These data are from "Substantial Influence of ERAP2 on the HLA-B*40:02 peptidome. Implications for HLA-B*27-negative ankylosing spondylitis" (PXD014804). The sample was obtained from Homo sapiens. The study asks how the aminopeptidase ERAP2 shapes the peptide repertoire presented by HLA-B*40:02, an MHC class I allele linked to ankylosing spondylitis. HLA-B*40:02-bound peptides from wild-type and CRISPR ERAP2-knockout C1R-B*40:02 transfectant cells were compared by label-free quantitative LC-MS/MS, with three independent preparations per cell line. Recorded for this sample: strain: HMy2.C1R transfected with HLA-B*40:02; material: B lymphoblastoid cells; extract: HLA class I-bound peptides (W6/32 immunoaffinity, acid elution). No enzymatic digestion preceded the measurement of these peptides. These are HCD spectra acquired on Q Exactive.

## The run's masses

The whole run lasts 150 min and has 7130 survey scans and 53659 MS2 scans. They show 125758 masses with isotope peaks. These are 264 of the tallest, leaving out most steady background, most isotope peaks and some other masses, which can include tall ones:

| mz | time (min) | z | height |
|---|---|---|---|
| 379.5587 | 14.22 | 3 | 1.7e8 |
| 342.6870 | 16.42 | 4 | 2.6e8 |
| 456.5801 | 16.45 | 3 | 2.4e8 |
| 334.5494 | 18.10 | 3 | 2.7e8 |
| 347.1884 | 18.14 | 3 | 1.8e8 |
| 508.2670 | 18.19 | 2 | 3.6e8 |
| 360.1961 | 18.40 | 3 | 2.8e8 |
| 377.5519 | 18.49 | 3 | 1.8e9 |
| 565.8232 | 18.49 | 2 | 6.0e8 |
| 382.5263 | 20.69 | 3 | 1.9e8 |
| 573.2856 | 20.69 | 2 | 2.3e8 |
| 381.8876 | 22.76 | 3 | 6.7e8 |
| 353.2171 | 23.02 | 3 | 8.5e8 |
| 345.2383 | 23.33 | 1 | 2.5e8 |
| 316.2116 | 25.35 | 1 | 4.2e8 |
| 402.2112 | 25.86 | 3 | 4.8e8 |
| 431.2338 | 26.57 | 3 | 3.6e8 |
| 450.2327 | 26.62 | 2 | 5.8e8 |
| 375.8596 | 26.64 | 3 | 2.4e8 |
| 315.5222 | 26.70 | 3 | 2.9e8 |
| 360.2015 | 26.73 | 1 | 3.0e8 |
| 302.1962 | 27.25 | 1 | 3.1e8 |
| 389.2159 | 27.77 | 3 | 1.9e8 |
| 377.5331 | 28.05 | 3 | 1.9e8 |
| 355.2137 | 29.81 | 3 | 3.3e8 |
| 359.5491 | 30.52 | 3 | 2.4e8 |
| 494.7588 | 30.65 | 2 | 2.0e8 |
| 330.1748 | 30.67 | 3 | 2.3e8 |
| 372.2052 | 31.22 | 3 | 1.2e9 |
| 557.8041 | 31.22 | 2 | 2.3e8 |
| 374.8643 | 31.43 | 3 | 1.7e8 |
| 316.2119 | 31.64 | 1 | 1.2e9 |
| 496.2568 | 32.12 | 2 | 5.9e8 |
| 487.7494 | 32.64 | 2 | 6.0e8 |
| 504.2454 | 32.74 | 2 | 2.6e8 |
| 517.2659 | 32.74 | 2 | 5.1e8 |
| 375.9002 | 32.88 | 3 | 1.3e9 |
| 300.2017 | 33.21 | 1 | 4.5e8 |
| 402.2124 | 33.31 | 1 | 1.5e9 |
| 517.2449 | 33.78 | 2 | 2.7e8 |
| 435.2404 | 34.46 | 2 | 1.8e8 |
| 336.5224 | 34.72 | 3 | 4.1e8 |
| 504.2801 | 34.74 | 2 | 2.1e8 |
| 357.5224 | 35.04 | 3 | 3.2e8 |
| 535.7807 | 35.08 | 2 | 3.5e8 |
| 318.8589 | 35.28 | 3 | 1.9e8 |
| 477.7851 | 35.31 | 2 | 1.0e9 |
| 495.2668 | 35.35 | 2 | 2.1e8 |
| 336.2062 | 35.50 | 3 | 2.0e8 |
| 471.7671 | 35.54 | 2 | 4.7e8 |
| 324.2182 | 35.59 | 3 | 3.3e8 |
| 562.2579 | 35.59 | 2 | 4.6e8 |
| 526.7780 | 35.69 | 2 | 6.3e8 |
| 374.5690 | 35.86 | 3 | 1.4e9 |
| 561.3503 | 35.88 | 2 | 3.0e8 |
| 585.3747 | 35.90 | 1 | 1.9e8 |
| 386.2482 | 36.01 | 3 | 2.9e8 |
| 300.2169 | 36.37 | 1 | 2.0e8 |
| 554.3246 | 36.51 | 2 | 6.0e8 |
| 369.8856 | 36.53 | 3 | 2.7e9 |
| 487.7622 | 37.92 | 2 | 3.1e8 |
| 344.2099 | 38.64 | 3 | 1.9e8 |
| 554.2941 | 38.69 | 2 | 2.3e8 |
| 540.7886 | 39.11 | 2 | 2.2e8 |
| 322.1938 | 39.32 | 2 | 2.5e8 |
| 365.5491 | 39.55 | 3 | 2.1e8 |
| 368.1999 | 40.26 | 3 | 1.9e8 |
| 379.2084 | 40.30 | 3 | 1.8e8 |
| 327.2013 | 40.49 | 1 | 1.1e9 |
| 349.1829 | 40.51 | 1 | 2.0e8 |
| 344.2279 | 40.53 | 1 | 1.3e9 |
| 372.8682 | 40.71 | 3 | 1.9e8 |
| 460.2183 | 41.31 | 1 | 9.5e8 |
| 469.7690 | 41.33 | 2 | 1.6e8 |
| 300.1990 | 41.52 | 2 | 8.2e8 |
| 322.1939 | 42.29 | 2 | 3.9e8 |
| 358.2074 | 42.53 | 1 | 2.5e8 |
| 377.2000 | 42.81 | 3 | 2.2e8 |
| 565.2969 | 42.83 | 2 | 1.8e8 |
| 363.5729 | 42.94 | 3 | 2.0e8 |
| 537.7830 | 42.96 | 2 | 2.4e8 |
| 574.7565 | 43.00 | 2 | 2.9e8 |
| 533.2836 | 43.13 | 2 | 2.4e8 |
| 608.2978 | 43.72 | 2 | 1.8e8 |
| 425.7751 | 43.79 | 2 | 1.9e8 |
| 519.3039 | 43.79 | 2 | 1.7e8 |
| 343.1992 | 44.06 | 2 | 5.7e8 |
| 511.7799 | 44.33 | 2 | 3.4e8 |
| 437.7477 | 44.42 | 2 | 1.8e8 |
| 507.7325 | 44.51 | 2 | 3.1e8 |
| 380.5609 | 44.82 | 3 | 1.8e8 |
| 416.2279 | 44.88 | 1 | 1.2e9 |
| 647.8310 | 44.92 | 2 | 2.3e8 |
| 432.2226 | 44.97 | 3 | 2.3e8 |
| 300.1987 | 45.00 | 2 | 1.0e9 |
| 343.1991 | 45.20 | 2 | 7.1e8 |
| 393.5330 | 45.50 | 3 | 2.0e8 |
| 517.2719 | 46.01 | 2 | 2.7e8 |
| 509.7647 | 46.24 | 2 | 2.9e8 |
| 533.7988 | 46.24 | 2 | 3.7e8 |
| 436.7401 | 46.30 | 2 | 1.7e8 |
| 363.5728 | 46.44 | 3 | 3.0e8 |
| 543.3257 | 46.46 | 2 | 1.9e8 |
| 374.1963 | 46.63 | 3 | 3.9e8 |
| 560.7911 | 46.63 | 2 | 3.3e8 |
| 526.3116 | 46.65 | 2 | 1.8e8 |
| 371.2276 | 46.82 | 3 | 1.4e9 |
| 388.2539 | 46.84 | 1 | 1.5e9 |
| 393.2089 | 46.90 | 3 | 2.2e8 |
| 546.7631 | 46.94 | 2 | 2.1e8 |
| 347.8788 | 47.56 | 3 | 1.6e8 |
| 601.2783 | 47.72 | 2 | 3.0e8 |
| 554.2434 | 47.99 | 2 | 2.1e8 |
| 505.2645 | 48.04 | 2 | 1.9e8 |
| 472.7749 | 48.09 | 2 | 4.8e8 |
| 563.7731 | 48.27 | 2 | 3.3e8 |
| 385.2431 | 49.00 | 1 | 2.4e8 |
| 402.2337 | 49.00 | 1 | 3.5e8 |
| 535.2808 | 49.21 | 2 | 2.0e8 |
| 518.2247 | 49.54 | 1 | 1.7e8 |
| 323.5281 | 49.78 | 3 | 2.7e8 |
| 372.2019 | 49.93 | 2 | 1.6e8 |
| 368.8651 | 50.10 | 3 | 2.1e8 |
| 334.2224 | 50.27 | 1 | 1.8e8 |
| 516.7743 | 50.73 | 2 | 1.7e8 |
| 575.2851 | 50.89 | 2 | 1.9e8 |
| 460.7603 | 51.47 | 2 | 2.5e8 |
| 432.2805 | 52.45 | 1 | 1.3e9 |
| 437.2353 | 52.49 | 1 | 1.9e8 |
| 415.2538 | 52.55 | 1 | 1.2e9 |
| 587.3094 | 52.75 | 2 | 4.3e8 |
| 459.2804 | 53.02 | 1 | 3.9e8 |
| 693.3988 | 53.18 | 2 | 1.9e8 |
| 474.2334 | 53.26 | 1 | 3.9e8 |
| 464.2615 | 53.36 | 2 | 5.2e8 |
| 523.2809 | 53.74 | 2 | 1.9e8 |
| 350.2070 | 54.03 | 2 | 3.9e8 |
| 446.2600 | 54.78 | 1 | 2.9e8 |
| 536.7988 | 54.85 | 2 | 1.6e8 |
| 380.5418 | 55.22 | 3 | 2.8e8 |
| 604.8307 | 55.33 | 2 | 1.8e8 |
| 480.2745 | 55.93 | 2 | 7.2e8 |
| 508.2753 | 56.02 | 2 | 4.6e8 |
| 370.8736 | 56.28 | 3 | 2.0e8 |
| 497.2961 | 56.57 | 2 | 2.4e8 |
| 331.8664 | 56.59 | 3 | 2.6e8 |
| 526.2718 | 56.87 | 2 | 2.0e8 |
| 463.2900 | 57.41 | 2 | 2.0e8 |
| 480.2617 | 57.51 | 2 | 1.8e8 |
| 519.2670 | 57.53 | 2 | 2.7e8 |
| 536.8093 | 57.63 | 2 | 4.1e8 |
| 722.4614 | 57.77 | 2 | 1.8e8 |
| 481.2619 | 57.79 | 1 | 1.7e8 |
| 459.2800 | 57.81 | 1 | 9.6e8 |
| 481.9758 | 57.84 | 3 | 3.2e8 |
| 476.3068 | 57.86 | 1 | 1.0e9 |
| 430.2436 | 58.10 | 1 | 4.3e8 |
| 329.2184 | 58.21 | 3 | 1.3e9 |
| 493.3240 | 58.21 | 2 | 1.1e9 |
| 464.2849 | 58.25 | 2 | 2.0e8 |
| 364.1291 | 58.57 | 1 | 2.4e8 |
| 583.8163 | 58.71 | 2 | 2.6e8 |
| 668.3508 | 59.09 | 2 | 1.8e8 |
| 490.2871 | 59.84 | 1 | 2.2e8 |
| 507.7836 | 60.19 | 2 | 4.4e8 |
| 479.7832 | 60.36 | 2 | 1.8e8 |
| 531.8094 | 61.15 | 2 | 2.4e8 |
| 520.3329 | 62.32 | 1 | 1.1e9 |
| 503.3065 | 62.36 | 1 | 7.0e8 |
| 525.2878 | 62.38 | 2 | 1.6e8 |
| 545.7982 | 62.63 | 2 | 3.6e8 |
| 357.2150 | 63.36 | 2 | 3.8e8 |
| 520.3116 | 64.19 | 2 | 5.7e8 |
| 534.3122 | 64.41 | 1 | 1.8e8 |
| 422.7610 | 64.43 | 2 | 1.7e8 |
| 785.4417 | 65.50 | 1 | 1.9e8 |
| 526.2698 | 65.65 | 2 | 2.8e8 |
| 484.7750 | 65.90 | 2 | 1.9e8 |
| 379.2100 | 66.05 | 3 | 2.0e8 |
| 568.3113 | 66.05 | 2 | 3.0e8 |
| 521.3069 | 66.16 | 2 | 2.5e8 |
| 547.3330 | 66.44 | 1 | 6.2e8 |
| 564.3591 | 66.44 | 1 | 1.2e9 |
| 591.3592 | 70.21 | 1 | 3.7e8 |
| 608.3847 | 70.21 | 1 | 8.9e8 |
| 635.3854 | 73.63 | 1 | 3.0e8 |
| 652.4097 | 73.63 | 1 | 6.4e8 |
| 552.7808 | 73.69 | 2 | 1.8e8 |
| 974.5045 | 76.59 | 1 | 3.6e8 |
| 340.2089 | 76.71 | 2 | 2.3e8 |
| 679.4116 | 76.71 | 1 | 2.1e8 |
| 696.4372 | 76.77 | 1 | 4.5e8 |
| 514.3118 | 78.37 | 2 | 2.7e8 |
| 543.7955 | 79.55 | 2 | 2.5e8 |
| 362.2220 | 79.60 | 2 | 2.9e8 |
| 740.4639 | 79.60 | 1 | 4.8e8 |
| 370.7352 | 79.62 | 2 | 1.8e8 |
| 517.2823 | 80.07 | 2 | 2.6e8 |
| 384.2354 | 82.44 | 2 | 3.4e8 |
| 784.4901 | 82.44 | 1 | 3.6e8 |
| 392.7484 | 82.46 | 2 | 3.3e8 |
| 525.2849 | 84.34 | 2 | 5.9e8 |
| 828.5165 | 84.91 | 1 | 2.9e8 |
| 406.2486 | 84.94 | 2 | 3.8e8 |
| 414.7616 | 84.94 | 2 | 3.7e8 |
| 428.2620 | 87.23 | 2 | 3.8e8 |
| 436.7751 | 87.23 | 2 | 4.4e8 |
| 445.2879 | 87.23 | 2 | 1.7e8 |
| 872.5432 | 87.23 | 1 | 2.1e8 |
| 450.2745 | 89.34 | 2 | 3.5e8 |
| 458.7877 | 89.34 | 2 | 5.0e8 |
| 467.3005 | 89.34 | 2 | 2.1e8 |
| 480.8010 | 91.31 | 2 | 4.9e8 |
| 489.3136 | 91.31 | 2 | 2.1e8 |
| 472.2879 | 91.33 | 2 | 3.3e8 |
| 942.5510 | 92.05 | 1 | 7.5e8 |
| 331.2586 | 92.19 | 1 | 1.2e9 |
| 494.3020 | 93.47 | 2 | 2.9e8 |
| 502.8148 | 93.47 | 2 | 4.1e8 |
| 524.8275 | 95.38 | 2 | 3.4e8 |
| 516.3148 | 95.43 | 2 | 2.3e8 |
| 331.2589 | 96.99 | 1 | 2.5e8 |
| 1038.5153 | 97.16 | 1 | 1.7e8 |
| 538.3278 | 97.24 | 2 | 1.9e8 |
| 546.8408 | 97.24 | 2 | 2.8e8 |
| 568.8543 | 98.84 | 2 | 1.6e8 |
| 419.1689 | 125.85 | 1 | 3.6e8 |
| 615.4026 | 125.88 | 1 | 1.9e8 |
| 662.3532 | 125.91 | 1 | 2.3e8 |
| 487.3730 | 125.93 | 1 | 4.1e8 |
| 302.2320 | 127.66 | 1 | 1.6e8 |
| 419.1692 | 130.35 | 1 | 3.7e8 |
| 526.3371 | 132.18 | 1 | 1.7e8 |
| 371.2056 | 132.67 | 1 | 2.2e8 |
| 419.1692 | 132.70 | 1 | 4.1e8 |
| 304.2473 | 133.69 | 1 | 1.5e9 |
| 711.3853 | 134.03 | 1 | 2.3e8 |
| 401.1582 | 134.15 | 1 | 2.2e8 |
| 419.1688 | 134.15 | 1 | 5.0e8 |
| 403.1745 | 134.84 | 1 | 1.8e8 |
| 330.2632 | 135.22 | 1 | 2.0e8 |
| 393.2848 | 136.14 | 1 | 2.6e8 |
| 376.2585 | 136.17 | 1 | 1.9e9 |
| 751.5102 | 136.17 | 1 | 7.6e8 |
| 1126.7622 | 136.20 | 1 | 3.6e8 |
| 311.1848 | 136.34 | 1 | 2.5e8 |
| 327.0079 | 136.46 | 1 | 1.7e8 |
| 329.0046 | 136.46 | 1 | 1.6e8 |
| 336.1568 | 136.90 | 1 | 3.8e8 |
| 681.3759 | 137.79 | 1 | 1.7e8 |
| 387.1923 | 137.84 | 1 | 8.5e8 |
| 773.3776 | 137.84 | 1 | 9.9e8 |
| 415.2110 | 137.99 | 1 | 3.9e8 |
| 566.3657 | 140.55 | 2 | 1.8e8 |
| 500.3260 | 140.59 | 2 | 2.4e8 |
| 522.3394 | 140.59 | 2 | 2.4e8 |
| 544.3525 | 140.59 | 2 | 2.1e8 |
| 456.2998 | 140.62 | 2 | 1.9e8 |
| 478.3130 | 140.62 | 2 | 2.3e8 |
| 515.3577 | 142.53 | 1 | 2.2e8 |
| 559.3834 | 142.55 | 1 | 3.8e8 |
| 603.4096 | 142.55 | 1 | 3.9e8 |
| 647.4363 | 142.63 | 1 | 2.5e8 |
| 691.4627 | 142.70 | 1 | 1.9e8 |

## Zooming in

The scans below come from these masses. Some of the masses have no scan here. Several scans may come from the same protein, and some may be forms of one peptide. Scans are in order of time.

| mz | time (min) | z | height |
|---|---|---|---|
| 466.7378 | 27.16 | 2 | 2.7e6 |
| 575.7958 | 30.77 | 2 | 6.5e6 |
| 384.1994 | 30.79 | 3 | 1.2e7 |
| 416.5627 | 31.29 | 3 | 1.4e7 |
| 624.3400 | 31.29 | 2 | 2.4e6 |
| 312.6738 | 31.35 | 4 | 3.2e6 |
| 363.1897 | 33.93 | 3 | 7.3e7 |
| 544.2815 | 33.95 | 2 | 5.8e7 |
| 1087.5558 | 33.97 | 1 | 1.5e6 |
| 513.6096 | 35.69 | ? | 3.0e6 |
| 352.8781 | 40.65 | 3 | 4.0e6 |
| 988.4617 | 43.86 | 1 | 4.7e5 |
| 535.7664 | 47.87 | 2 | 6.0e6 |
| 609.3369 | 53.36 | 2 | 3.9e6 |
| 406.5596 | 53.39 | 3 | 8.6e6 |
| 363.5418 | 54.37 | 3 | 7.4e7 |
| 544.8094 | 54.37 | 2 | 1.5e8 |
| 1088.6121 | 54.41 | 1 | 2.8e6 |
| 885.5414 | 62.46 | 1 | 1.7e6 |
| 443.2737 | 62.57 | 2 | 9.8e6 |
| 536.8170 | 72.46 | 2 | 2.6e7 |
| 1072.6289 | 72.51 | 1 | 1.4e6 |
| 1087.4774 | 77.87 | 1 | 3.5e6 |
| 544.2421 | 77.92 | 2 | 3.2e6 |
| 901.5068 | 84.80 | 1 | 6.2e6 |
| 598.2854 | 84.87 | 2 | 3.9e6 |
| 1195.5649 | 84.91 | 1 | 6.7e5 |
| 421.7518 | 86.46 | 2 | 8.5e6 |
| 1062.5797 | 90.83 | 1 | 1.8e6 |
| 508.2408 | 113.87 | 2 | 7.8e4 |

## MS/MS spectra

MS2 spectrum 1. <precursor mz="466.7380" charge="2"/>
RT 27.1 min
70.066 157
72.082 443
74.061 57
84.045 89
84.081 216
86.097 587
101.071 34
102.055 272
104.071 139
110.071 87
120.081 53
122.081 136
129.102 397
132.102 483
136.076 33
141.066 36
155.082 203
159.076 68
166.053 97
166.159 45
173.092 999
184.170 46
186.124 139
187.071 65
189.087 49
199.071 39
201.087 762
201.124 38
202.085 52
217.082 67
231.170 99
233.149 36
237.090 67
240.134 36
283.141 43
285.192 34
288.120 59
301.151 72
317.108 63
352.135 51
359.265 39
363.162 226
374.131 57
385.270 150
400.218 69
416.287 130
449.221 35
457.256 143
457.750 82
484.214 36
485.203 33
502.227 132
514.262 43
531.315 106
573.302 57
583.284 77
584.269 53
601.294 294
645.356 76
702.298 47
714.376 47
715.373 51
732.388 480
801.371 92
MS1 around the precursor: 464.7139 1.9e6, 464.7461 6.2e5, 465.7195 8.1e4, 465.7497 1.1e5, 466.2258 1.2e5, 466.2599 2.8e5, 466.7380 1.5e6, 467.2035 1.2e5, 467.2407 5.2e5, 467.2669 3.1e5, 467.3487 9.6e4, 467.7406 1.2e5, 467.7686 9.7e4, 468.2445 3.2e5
Identified fragments: 72.082 [imm(V)], 84.045 [imm(E-18)], 84.081 [imm(K-17)], 86.097 [imm(L/I)], 102.055 [imm(E)], 132.102 [y1], 173.092 [a2], 186.124 [GK internal], 189.087 [ES-28 internal], 199.071 [ES-18 internal], 201.087 [b2], 217.082 [ES internal], 231.170 [y2], 285.192 [GKV internal], 288.120 [b3], 301.151 [DGK internal], 317.108 [SND internal], 359.265 [y3], 374.131 [SNDG internal], 400.218 [DGKV internal], 416.287 [y4], 531.315 [y5], 645.356 [y6], 714.376 [y7-18], 732.388 [y7], 801.371 [b8]
Proposed peptide: AESNDGKVL (99%)
Source protein: BCL-6 corepressor (BCOR, Q6W2J9)

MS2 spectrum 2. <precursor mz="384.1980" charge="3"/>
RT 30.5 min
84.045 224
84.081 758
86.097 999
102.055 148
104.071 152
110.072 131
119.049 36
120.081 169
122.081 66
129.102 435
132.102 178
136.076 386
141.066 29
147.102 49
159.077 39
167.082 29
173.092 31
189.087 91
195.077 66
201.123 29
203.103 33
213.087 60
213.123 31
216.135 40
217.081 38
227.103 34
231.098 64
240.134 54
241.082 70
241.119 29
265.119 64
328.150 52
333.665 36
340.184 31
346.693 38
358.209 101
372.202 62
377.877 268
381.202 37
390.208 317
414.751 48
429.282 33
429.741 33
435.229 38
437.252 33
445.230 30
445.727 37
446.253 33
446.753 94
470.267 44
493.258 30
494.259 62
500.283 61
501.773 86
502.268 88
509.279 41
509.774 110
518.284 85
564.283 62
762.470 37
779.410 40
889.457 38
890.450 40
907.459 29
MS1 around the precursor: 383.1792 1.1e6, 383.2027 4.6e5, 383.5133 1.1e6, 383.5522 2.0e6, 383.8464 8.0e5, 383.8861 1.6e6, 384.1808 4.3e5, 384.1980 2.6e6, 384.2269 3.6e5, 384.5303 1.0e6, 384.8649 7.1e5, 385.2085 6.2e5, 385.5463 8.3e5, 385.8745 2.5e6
Identified fragments: 84.045 [imm(E-18)], 84.081 [imm(K-17)], 86.097 [imm(L/I)], 102.055 [a1], 132.102 [y1], 231.098 [a2], 241.082 [b2-18], 346.693 [y5^2+], 358.209 [y6-64^2+], 381.202 [y6-18^2+], 390.208 [y6^2+], 414.751 [y7-64^2+], 445.727 [b7^2+], 446.753 [y7^2+], 500.283 [y4-64], 502.268 [y8-18^2+], 564.283 [y4], 779.410 [y6], 890.450 [b7]
Proposed peptide: EEISKM[+15.9949]REL (99%)
Source protein: Stress-70 protein, mitochondrial (HSPA9, P38646)

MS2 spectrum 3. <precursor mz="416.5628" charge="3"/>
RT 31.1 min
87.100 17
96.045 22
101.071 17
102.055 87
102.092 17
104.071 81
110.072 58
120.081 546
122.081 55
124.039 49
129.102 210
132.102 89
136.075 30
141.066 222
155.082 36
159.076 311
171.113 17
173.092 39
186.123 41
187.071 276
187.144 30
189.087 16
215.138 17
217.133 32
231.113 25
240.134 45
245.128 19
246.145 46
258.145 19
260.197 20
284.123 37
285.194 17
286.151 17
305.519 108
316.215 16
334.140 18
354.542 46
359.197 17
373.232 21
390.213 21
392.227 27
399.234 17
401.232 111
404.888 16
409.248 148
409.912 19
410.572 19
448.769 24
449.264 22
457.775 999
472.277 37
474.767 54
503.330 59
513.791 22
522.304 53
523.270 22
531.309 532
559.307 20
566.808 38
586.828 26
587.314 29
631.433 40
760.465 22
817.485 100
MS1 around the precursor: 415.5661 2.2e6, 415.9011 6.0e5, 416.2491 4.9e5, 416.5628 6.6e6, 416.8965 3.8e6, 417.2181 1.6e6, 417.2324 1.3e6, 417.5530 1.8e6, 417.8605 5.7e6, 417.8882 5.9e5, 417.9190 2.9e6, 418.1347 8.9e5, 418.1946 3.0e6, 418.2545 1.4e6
Identified fragments: 102.055 [imm(E)], 120.081 [imm(F)], 132.102 [y1], 155.082 [PG internal], 159.076 [a2], 187.071 [b2], 217.133 [FP-28 internal], 240.134 [EK-18 internal], 245.128 [FP internal], 258.145 [EK internal], 284.123 [PGE internal], 305.519 [y8^3+], 316.215 [y5^2+], 334.140 [b3], 354.542 [y9^3+], 409.248 [y7^2+], 448.769 [y8-18^2+], 449.264 [y8-17^2+], 457.775 [y8^2+], 503.330 [y4], 522.304 [y9-18^2+], 531.309 [y9^2+], 586.828 [y10-18^2+], 587.314 [y10-17^2+], 760.465 [y6], 817.485 [y7]
Proposed peptide: GEFPGEKSKRL (98%)
Source protein: General transcription factor 3C polypeptide 1 (GTF3C1, Q12789)

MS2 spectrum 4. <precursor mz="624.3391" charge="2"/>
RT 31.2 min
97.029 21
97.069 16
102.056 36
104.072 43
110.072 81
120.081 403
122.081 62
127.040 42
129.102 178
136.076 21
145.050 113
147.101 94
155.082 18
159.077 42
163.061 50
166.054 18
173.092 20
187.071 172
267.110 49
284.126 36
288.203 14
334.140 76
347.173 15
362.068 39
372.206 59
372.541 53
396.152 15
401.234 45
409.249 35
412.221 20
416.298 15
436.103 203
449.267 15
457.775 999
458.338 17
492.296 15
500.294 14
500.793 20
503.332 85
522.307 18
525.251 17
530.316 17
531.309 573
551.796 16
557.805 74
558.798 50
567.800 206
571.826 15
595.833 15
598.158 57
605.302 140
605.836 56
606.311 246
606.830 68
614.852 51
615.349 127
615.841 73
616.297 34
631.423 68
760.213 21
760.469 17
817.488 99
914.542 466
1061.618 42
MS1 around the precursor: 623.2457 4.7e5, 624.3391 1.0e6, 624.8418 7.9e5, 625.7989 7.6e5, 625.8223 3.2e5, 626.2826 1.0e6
Same neutral mass as scan 3, at another charge and at about the same time. The peaks in common include scan 3's b2, b3, y4, y6, y7, y7^2+, y8^2+ and y9^2+.
Identified fragments: 102.056 [imm(E)], 120.081 [imm(F)], 155.082 [PG internal], 159.077 [a2], 187.071 [b2], 284.126 [PGE internal], 288.203 [y2], 334.140 [b3], 409.249 [y7^2+], 412.221 [PGEK internal], 416.298 [y3], 457.775 [y8^2+], 503.332 [y4], 522.307 [y9-18^2+], 531.309 [y9^2+], 558.798 [b10^2+], 595.833 [y10^2+], 631.423 [y5], 760.469 [y6], 817.488 [y7], 914.542 [y8], 1061.618 [y9]
Proposed peptide: GEFPGEKSKRL (99%)
Source protein: General transcription factor 3C polypeptide 1 (GTF3C1, Q12789)

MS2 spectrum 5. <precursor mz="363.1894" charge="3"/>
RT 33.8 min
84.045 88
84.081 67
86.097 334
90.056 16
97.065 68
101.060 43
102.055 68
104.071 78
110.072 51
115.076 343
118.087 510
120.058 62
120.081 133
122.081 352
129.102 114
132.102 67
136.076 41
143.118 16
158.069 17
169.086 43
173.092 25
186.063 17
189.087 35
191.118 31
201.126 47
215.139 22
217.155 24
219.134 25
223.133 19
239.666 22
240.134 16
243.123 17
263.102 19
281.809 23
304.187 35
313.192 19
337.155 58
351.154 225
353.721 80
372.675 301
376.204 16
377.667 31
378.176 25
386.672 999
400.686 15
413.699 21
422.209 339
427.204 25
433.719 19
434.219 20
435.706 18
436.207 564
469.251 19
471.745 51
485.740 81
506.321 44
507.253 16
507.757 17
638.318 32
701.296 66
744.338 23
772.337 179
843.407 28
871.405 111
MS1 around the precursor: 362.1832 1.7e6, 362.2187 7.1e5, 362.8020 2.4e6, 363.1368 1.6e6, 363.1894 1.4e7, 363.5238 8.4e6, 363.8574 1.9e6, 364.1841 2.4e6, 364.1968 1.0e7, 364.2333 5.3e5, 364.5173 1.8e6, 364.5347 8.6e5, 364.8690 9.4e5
Identified fragments: 84.045 [imm(E-18)], 102.055 [imm(E)], 110.072 [imm(H)], 118.087 [y1], 136.076 [imm(Y)], 217.155 [y2], 351.154 [b5^2+], 377.667 [b6-18^2+], 386.672 [b6^2+], 427.204 [b7-18^2+], 436.207 [b7^2+], 485.740 [b8^2+], 701.296 [b5], 744.338 [a6], 772.337 [b6], 843.407 [a7], 871.405 [b7]
Proposed peptide: YERDHAVVV (99%)
Source protein: RNA 2'-O-methyltransferase FBLL1 (FBLL1, A6NHQ2) (or a close relative)

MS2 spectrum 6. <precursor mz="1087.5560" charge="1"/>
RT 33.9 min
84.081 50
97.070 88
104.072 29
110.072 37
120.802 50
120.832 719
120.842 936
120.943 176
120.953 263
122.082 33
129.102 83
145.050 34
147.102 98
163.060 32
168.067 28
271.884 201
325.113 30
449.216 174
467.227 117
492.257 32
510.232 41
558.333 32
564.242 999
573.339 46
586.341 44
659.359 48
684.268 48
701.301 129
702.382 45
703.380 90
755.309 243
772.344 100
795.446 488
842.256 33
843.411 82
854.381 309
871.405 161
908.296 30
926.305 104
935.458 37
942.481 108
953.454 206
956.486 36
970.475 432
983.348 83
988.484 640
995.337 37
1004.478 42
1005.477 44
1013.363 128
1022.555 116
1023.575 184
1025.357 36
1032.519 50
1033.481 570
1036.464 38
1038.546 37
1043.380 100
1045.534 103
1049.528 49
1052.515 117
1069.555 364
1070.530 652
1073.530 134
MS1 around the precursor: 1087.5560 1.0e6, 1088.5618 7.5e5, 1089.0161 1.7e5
The same neutral mass as scan 5, at another charge and at about the same time. The peaks in common include that scan's b5, b6 and b7.
Identified fragments: 110.072 [imm(H)], 449.216 [b3], 564.242 [b4], 684.268 [b5-17], 701.301 [b5], 755.309 [b6-17], 772.344 [b6], 795.446 [y7], 843.411 [a7], 854.381 [b7-17], 871.405 [b7], 942.481 [a8], 953.454 [b8-17], 970.475 [b8], 1069.555 [parent-18], 1070.530 [parent-17]
Proposed peptide: YERDHAVVV (99%)
Source protein: RNA 2'-O-methyltransferase FBLL1 (FBLL1, A6NHQ2) (or a close relative)

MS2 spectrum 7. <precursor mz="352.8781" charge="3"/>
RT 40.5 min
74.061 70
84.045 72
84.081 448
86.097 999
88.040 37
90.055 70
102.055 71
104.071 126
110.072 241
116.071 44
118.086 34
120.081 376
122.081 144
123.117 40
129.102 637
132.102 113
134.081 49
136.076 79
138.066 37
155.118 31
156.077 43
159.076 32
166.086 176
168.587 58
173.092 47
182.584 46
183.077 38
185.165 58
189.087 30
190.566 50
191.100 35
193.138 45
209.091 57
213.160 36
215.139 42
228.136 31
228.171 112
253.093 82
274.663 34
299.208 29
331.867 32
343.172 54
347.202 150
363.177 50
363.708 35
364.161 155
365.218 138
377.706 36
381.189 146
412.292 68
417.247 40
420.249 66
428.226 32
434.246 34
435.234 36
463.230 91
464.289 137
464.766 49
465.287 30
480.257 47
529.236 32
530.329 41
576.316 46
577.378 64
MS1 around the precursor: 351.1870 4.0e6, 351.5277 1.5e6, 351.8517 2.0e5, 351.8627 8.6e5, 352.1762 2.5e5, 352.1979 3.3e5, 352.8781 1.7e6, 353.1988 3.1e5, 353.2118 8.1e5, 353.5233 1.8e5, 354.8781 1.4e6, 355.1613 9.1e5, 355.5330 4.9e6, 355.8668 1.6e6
Identified fragments: 84.081 [imm(K-17)], 86.097 [imm(L/I)], 88.040 [imm(D)], 110.072 [imm(H)], 120.081 [imm(F)], 166.086 [y1], 182.584 [b3-17^2+], 185.165 [VL-28 internal], 191.100 [b3^2+], 213.160 [VL internal], 228.171 [VK internal], 253.093 [DH internal], 299.208 [VKA internal], 347.202 [parent-17^3+], 363.177 [b3-18], 364.161 [b3-17], 365.218 [y3], 381.189 [b3], 412.292 [LVKA internal], 463.230 [b4-17], 464.289 [y4], 464.766 [y8^2+], 480.257 [b4], 576.316 [b5-17], 577.378 [y5]
Proposed peptide: KDHVLVKAF (99%)
Source protein: General transcription factor 3C polypeptide 1 (GTF3C1, Q12789)

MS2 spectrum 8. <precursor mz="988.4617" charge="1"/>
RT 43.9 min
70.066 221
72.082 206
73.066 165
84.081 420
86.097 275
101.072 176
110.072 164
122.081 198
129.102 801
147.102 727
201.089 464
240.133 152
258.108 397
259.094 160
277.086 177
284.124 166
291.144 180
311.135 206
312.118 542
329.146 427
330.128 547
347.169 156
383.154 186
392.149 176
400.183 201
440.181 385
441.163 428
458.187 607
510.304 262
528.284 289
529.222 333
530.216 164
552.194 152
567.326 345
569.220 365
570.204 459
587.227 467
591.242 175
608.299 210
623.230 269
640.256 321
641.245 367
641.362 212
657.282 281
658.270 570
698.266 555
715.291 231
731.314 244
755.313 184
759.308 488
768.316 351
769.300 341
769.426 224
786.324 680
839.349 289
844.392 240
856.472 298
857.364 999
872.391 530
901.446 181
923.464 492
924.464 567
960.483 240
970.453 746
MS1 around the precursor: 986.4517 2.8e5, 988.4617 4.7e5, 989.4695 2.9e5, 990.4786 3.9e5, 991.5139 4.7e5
Identified fragments: 86.097 [imm(L/I)], 101.072 [a1], 258.108 [b2], 312.118 [EAE-18 internal], 329.146 [b3], 330.128 [EAE internal], 458.187 [b4], 569.220 [b5-18], 570.204 [b5-17], 587.227 [b5], 640.256 [b6-18], 641.245 [b6-17], 658.270 [b6], 698.266 [b7-17], 715.291 [b7], 768.316 [b8-18], 769.300 [b8-17], 786.324 [b8], 839.349 [b9-18], 857.364 [b9], 970.453 [parent-18]
Proposed peptide: QEAEEAGAAL (99%)
Source protein: Arf-GAP with coiled-coil, ANK repeat and PH domain-containing protein 1 (ACAP1, Q15027)

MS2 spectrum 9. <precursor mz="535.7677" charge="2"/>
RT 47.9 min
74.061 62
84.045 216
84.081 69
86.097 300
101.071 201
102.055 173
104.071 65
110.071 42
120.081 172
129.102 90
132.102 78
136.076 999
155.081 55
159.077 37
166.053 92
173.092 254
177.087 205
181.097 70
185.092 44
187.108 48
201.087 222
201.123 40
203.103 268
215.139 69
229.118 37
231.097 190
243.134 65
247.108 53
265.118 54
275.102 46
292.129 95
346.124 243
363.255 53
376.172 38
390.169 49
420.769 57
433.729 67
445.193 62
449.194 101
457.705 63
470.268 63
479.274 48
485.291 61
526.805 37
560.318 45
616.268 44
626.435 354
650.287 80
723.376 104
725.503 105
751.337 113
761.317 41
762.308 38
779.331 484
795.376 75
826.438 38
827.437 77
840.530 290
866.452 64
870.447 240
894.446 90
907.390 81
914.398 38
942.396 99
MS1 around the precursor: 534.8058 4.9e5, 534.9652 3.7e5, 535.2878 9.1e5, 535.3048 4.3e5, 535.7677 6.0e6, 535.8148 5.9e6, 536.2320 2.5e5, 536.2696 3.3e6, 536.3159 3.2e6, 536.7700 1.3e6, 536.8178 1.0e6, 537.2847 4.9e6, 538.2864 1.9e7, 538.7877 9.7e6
Identified fragments: 84.045 [imm(E-18)], 101.071 [imm(Q)], 102.055 [imm(E)], 120.081 [imm(F)], 136.076 [imm(Y)], 159.077 [y2-18], 173.092 [a2], 177.087 [y2], 201.087 [b2], 560.318 [y5], 650.287 [b5-17], 723.376 [y6], 795.376 [b6], 866.452 [a7], 870.447 [y7], 894.446 [b7]
Proposed peptide: AEFYRQVSA (90%) or AEFYRQVAS (10%)
More than one sequence is compatible with the scan.
Source protein: BCL-6 corepressor (BCOR, Q6W2J9)
Probably co-isolated: TEDVPRKLL, charge 2, m/z 535.82; its peaks: 132.102 [y1], 231.097 [b2], 346.124 [b3], 445.193 [b4], 626.435 [y5], 725.503 [y6], 826.438 [b7], 840.530 [y7]

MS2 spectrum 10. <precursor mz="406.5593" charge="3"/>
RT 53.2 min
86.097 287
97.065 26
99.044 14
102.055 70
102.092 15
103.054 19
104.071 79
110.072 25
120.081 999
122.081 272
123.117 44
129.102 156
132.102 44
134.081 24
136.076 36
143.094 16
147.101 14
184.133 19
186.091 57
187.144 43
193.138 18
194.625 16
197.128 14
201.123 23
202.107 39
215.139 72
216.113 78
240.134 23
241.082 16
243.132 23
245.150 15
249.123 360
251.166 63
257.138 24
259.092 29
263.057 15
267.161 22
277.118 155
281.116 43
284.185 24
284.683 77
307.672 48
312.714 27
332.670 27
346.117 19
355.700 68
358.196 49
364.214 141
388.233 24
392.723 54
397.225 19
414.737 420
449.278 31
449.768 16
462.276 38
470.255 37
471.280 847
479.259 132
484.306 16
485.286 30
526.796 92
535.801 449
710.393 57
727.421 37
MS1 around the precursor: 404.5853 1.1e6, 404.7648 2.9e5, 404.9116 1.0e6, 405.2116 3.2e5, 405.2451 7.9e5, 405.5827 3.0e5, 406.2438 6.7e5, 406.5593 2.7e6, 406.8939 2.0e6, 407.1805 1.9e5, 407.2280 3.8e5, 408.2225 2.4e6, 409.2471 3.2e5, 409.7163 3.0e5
Identified fragments: 86.097 [imm(L/I)], 102.055 [imm(E)], 120.081 [imm(F)], 132.102 [y1], 187.144 [IT-28 internal], 197.128 [IT-18 internal], 215.139 [IT internal], 243.132 [EI internal], 249.123 [a2], 251.166 [y4^2+], 277.118 [b2], 355.700 [y6-17^2+], 364.214 [y6^2+], 414.737 [y7^2+], 462.276 [y8-18^2+], 471.280 [y8^2+], 526.796 [y9-18^2+], 535.801 [y9^2+], 710.393 [y6-17], 727.421 [y6]
Proposed peptide: FEITPEGRRI (99%)
Source protein: U6 snRNA-associated Sm-like protein LSm5 (LSM5, Q9Y4Y9)

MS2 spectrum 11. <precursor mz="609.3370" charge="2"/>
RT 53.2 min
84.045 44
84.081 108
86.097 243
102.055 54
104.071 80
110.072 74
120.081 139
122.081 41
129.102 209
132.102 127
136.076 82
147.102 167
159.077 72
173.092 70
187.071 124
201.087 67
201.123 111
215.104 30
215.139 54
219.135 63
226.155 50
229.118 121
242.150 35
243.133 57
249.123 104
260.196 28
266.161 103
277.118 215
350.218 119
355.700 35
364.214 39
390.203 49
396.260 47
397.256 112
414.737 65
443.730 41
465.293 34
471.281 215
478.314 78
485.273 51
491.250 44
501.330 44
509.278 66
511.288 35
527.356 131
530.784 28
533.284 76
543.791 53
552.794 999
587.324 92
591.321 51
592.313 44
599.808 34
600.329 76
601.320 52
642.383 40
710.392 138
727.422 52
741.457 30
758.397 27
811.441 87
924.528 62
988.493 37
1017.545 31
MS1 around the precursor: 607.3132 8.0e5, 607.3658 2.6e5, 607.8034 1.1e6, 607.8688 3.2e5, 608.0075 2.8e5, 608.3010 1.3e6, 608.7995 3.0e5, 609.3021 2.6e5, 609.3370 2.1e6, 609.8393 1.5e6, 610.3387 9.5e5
The same neutral mass as scan 10, in a different charge state and at about the same time. Shared peaks include scan 10's b2, y1, y6, y6^2+, y7^2+ and y8^2+.
Identified fragments: 84.045 [imm(E-18)], 86.097 [imm(L/I)], 102.055 [imm(E)], 120.081 [imm(F)], 132.102 [y1], 249.123 [a2], 277.118 [b2], 355.700 [y6-17^2+], 364.214 [y6^2+], 390.203 [b3], 414.737 [y7^2+], 471.281 [y8^2+], 491.250 [b4], 501.330 [y4], 543.791 [b9^2+], 600.329 [parent-18^2+], 710.392 [y6-17], 727.422 [y6], 811.441 [y7-17], 924.528 [y8-17]
Proposed peptide: FEITPEGRRI (99%)
Source protein: U6 snRNA-associated Sm-like protein LSm5 (LSM5, Q9Y4Y9)

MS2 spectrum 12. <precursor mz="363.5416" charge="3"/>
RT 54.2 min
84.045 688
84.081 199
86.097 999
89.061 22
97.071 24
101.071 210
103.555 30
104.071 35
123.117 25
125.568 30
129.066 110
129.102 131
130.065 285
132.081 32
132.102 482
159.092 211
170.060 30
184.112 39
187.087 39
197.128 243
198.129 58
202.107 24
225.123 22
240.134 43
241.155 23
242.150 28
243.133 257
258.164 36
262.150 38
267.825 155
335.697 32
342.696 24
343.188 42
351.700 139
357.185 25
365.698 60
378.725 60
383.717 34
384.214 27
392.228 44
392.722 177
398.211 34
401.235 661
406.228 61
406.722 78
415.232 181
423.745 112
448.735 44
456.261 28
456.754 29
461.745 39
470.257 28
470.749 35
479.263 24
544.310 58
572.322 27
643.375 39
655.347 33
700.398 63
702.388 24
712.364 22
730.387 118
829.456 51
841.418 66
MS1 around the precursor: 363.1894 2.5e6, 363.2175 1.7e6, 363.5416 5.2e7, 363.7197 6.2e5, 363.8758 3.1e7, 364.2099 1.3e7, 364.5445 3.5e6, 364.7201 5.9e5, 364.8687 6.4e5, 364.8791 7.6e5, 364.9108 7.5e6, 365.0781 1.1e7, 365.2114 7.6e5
Identified fragments: 84.045 [imm(E-18)], 84.081 [imm(K-17)], 86.097 [imm(L/I)], 101.071 [imm(Q)], 132.102 [y1], 159.092 [imm(W)], 240.134 [b2-18], 242.150 [y2-18], 243.133 [y2-17], 357.185 [b6-17^2+], 365.698 [b6^2+], 406.228 [b7-18^2+], 406.722 [b7-17^2+], 415.232 [b7^2+], 470.257 [b8-18^2+], 470.749 [b8-17^2+], 479.263 [b8^2+], 544.310 [b5], 730.387 [b6], 829.456 [b7]
Proposed peptide: KEKGTWVQL (99%)
Source protein: Large ribosomal subunit protein eL21 (RPL21, P46778)

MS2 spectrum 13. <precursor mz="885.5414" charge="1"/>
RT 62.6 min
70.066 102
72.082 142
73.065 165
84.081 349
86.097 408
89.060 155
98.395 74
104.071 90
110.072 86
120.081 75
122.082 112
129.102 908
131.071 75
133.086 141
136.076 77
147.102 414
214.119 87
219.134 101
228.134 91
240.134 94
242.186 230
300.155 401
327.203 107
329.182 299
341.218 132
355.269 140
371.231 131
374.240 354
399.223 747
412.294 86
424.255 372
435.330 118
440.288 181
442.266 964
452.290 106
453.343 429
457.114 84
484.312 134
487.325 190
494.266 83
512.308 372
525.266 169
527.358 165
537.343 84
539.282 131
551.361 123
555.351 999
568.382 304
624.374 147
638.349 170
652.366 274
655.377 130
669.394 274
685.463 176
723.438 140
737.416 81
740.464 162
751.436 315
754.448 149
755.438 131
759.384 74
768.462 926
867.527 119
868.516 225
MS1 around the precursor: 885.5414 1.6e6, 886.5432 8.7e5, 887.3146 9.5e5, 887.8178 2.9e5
Identified fragments: 72.082 [imm(V)], 84.081 [imm(K-17)], 86.097 [imm(L/I)], 228.134 [y2-18], 300.155 [b3], 371.231 [a4], 374.240 [y3], 399.223 [b4], 484.312 [a5], 487.325 [y4], 512.308 [b5], 737.416 [b7-17], 754.448 [b7], 867.527 [parent-18], 868.516 [parent-17]
Proposed peptide: GEIVIKNL (95%)
Source protein: Oxysterol-binding protein-related protein 3 (OSBPL3, Q9H4L5)

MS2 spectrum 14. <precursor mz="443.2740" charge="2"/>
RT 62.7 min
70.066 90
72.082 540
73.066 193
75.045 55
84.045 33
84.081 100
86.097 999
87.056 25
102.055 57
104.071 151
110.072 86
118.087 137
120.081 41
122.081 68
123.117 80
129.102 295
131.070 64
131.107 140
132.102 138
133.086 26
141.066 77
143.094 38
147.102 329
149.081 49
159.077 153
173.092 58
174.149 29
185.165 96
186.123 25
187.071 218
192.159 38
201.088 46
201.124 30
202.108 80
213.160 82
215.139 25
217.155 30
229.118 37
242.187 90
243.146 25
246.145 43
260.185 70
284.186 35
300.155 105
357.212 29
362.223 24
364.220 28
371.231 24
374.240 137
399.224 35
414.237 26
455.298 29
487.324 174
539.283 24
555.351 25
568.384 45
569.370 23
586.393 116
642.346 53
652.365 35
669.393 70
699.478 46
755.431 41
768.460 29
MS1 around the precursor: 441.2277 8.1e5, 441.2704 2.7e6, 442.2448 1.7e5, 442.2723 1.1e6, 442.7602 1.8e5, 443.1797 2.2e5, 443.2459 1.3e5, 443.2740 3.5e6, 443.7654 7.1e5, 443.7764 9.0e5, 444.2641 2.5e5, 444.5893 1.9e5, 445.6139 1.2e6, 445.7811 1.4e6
Same neutral mass as scan 13, at another charge and at about the same time. Shared peaks include scan 13's b3, b4, y3 and y4.
Identified fragments: 72.082 [imm(V)], 84.045 [imm(E-18)], 84.081 [imm(K-17)], 86.097 [imm(L/I)], 87.056 [imm(N)], 102.055 [imm(E)], 132.102 [y1], 159.077 [a2], 185.165 [IV-28 internal], 187.071 [b2], 213.160 [IV internal], 229.118 [y2-17], 242.187 [IK internal], 243.146 [KN internal], 246.145 [y2], 300.155 [b3], 357.212 [y3-17], 371.231 [a4], 374.240 [y3], 399.224 [b4], 455.298 [VIKN internal], 487.324 [y4], 569.370 [y5-17], 586.393 [y5], 699.478 [y6]
Proposed peptide: GEIVIKNL (95%)
Source protein: Oxysterol-binding protein-related protein 3 (OSBPL3, Q9H4L5)

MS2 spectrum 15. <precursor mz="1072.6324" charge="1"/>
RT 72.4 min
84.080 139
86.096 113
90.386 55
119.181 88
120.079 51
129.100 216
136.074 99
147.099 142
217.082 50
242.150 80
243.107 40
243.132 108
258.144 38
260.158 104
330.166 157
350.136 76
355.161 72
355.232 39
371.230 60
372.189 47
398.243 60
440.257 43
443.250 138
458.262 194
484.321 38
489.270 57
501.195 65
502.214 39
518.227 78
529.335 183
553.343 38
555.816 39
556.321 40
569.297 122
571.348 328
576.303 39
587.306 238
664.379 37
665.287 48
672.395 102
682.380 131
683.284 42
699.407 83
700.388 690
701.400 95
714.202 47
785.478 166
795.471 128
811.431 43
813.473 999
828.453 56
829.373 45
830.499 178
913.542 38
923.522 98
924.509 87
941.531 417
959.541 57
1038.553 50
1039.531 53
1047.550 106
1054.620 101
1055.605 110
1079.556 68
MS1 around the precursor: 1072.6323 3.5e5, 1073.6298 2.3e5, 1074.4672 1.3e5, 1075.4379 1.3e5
Identified fragments: 84.080 [imm(K-17)], 86.096 [imm(L/I)], 217.082 [SE internal], 242.150 [y2-18], 243.132 [b2], 258.144 [EK internal], 260.158 [y2], 330.166 [SEL internal], 355.232 [y3-18], 371.230 [b3], 443.250 [SELI internal], 458.262 [b4], 569.297 [b5-18], 587.306 [b5], 672.395 [a6], 682.380 [b6-18], 700.388 [b6], 785.478 [a7], 813.473 [b7], 830.499 [y7], 913.542 [a8], 923.522 [b8-18], 924.509 [b8-17], 941.531 [b8], 959.541 [y8], 1054.620 [parent-18], 1055.605 [parent-17]
Proposed peptide: LEKSELIQL (90%)
Source protein: Exocyst complex component 7 (EXOC7, Q9UPT5)

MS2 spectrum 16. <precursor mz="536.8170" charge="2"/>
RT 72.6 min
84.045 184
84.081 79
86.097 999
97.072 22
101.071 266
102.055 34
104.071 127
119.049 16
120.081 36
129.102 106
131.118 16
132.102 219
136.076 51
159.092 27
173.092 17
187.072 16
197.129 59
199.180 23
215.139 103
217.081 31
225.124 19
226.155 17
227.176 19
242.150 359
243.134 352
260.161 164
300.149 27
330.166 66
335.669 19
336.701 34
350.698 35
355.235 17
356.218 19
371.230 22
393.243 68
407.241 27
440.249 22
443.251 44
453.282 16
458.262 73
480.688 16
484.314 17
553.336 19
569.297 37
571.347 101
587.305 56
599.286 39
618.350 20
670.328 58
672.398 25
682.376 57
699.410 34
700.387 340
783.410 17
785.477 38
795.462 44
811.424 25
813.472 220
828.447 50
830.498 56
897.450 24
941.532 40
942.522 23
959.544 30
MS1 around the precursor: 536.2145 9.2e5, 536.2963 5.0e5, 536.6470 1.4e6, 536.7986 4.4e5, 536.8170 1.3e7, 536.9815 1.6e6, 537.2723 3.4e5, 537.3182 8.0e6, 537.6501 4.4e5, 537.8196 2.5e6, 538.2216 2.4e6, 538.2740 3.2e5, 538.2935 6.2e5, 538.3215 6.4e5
The same neutral mass as scan 15, at another charge and at about the same time. Recurring here: scan 15's b4, b5, b6, b7, b8, y2, y7 and y8.
Identified fragments: 84.045 [imm(E-18)], 84.081 [imm(K-17)], 86.097 [imm(L/I)], 101.071 [imm(Q)], 102.055 [imm(E)], 132.102 [y1], 199.180 [LI-28 internal], 215.139 [a2], 217.081 [SE internal], 225.124 [b2-18], 227.176 [LI internal], 242.150 [y2-18], 243.134 [b2], 260.161 [y2], 330.166 [SEL internal], 350.698 [b6^2+], 355.235 [y3-18], 356.218 [y3-17], 371.230 [b3], 407.241 [b7^2+], 440.249 [b4-18], 443.251 [SELI internal], 458.262 [b4], 569.297 [b5-18], 587.305 [b5], 672.398 [a6], 682.376 [b6-18], 700.387 [b6], 785.477 [a7], 795.462 [b7-18], 813.472 [b7], 830.498 [y7], 941.532 [b8], 942.522 [y8-17], 959.544 [y8]
Proposed peptide: LEKSELIQL (99%)
Source protein: Exocyst complex component 7 (EXOC7, Q9UPT5)

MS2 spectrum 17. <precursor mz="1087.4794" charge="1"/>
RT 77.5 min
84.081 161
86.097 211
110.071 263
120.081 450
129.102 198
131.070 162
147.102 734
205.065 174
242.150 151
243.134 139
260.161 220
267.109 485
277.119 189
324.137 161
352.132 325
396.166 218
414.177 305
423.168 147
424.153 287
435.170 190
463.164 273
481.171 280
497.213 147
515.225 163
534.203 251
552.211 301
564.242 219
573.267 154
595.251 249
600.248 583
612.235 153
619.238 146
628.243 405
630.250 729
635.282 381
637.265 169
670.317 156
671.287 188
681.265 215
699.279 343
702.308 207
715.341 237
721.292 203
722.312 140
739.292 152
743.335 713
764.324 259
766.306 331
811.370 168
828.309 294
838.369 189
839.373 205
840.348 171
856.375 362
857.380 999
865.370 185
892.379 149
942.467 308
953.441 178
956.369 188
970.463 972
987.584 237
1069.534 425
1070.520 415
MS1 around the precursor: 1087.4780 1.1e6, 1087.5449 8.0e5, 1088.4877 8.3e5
Identified fragments: 86.097 [imm(L/I)], 120.081 [imm(F)], 242.150 [y2-18], 260.161 [y2], 277.119 [b2], 352.132 [M[+15.9949]GF internal], 396.166 [a3], 423.168 [M[+15.9949]GFA internal], 424.153 [b3], 463.164 [b4-18], 481.171 [b4], 564.242 [b5-64], 600.248 [a5], 628.243 [b5], 635.282 [b6-64], 671.287 [a6], 681.265 [b6-18], 699.279 [b6], 764.324 [b7-64], 811.370 [y7], 828.309 [b7], 892.379 [b8-64], 956.369 [b8]
Proposed peptide: FEM[+15.9949]GFAEQL (99%)
Source protein: ATP-dependent RNA helicase DDX54 (DDX54, Q8TDD1)

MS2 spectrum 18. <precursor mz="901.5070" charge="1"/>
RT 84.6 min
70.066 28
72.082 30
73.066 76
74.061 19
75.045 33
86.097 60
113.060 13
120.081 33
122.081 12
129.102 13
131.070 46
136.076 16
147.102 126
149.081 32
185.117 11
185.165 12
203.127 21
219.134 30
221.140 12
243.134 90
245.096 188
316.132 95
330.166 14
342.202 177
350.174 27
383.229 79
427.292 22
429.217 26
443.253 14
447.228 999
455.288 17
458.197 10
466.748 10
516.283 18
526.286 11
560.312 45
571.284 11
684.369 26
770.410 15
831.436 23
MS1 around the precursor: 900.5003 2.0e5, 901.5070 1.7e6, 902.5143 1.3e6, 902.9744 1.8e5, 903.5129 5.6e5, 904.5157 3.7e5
Identified fragments: 70.066 [imm(P)], 72.082 [imm(V)], 86.097 [imm(L/I)], 243.134 [b2], 245.096 [PM[+15.9949] internal], 316.132 [PM[+15.9949]A internal], 342.202 [b3], 350.174 [y3], 383.229 [y4-64], 427.292 [a4], 429.217 [y4-18], 447.228 [y4], 455.288 [b4], 560.312 [y5], 770.410 [b7]
Proposed peptide: LEVIPM[+15.9949]AL (99%)
Source protein: T-complex protein 1 subunit epsilon (CCT5, P48643)

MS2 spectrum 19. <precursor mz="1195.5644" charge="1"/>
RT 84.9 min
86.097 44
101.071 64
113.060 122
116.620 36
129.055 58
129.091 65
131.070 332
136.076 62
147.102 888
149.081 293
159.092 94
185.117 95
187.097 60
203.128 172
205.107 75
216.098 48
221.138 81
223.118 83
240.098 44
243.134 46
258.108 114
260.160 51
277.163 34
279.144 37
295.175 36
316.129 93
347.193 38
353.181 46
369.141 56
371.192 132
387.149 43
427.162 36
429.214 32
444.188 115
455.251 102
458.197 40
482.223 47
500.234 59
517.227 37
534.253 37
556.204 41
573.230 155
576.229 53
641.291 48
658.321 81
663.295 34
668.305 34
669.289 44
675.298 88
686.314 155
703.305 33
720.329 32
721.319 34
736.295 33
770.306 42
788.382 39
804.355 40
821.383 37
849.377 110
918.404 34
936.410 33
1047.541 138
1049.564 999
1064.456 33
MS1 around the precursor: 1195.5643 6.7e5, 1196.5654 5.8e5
Identified fragments: 86.097 [imm(L/I)], 101.071 [imm(Q)], 136.076 [imm(Y)], 159.092 [imm(W)], 260.160 [y2], 316.129 [b2], 347.193 [y3], 444.188 [b3], 556.204 [b4-17], 573.230 [b4], 658.321 [a5], 668.305 [b5-18], 669.289 [b5-17], 686.314 [b5], 821.383 [a6], 849.377 [b6], 918.404 [b7-18], 936.410 [b7]
Proposed peptide: WEQELYSQL (99%)
Source protein: Actin nucleation-promoting factor WAS (WAS, P42768)

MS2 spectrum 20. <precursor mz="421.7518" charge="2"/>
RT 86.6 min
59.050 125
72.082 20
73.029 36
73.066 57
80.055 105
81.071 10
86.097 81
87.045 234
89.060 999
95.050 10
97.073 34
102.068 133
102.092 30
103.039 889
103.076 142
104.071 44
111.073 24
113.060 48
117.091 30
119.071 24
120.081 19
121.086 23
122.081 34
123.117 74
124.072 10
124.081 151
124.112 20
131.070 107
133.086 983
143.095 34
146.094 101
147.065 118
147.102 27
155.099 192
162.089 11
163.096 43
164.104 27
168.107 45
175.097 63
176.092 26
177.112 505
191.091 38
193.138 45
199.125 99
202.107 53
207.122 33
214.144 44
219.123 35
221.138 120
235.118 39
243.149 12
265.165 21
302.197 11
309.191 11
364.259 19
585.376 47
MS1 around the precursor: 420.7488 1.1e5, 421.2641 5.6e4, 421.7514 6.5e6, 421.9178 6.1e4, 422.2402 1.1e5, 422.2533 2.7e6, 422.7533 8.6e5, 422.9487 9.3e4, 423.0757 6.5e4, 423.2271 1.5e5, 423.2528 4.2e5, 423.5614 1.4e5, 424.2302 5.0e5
Identified fragments: nothing assigned
Proposed peptide: no reliable match

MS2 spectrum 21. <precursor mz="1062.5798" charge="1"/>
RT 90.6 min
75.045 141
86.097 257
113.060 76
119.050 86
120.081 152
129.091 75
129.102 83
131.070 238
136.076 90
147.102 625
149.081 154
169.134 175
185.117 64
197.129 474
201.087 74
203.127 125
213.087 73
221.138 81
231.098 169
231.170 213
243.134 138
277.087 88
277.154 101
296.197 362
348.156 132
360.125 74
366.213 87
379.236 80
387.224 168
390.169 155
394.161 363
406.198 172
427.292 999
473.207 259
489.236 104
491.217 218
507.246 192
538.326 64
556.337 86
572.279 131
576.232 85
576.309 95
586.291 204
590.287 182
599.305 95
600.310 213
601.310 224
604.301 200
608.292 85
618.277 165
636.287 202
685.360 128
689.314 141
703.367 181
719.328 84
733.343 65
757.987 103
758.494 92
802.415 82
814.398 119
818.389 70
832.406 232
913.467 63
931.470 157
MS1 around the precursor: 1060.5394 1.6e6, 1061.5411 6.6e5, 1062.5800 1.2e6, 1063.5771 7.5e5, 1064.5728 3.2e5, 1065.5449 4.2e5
Identified fragments: 86.097 [imm(L/I)], 136.076 [imm(Y)], 231.098 [b2], 231.170 [y2], 296.197 [PVV internal], 394.161 [b3], 406.198 [EYL internal], 427.292 [y4], 489.236 [b4-18], 507.246 [b4], 538.326 [y5-18], 556.337 [y5], 608.292 [a5], 618.277 [b5-18], 636.287 [b5], 733.343 [b6], 814.398 [b7-18], 832.406 [b7], 913.467 [b8-18], 931.470 [b8]
Proposed peptide: TEYLEPVVL (90%)
Source protein: Translation factor GUF1, mitochondrial (GUF1, Q8N442)

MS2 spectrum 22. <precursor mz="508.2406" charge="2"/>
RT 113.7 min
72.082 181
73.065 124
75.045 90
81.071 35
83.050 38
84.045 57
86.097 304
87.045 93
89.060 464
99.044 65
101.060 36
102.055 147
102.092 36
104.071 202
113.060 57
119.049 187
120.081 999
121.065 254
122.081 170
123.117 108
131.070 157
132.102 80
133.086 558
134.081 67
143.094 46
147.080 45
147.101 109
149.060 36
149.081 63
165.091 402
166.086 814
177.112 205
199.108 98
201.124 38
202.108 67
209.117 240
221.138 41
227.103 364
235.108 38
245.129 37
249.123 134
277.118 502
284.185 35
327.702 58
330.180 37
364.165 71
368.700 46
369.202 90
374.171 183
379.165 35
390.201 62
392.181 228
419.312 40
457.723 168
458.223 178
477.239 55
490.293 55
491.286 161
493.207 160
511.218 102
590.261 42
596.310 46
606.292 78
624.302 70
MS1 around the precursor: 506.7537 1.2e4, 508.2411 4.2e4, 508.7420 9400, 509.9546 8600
Identified fragments: 84.045 [imm(E-18)], 86.097 [imm(L/I)], 102.055 [imm(E)], 120.081 [imm(F)], 166.086 [y1], 249.123 [a2], 277.118 [b2], 374.171 [y3-18], 390.201 [b3], 392.181 [y3], 477.239 [b4], 596.310 [a5], 606.292 [b5-18], 624.302 [b5]
Proposed peptide: FEISFPEF (99%)
Source protein: Mdm2-binding protein (MTBP, Q96DY7)

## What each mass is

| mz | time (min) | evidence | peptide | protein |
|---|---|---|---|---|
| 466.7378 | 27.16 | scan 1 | AESNDGKVL | BCOR |
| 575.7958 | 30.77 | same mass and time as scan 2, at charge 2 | EEISKM[+15.9949]REL | HSPA9 |
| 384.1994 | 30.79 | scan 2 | EEISKM[+15.9949]REL | HSPA9 |
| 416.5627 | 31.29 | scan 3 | GEFPGEKSKRL | GTF3C1 |
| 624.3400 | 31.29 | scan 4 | GEFPGEKSKRL | GTF3C1 |
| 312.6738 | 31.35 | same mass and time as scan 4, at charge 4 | GEFPGEKSKRL | GTF3C1 |
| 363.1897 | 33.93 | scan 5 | YERDHAVVV | FBLL1 (or a close relative) |
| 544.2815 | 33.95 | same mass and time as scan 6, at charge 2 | YERDHAVVV | FBLL1 (or a close relative) |
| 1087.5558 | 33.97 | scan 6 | YERDHAVVV | FBLL1 (or a close relative) |
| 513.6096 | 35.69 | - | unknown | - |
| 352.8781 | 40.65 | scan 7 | KDHVLVKAF | GTF3C1 |
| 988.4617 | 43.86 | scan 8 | QEAEEAGAAL | ACAP1 |
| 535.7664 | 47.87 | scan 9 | AEFYRQVSA | BCOR |
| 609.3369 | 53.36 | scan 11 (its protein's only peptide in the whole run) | FEITPEGRRI | LSM5 (rests on one peptide) |
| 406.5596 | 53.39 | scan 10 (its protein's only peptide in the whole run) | FEITPEGRRI | LSM5 (rests on one peptide) |
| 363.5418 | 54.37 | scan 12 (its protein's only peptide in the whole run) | KEKGTWVQL | RPL21 (rests on one peptide) |
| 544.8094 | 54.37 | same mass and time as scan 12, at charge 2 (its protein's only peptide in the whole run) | KEKGTWVQL | RPL21 (rests on one peptide) |
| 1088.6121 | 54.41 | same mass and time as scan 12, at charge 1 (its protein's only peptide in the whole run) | KEKGTWVQL | RPL21 (rests on one peptide) |
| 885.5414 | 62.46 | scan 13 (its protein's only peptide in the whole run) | GEIVIKNL | OSBPL3 (rests on one peptide) |
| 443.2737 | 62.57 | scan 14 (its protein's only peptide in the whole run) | GEIVIKNL | OSBPL3 (rests on one peptide) |
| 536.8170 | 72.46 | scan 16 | LEKSELIQL | EXOC7 |
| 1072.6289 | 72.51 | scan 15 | LEKSELIQL | EXOC7 |
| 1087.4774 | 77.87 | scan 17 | FEM[+15.9949]GFAEQL | DDX54 |
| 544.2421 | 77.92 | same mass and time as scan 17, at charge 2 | FEM[+15.9949]GFAEQL | DDX54 |
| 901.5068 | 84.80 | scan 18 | LEVIPM[+15.9949]AL | CCT5 |
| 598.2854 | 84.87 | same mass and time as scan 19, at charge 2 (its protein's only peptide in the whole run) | WEQELYSQL | WAS (rests on one peptide) |
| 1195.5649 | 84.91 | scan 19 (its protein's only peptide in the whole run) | WEQELYSQL | WAS (rests on one peptide) |
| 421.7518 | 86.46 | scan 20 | unknown | - |
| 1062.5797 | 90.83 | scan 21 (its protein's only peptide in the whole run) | TEYLEPVVL | GUF1 (rests on one peptide) |
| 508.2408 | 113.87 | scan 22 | FEISFPEF | MTBP |

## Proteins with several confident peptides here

- Scans 1 and 9: 2 peptides of BCL-6 corepressor (BCOR, Q6W2J9). These scans cover residues 947-955 and 1695-1703 of its 1755 residues.
- Scans 3, 4 and 7: 2 peptides of General transcription factor 3C polypeptide 1 (GTF3C1, Q12789). These scans cover residues 1234-1244 and 1460-1468 of its 2109 residues.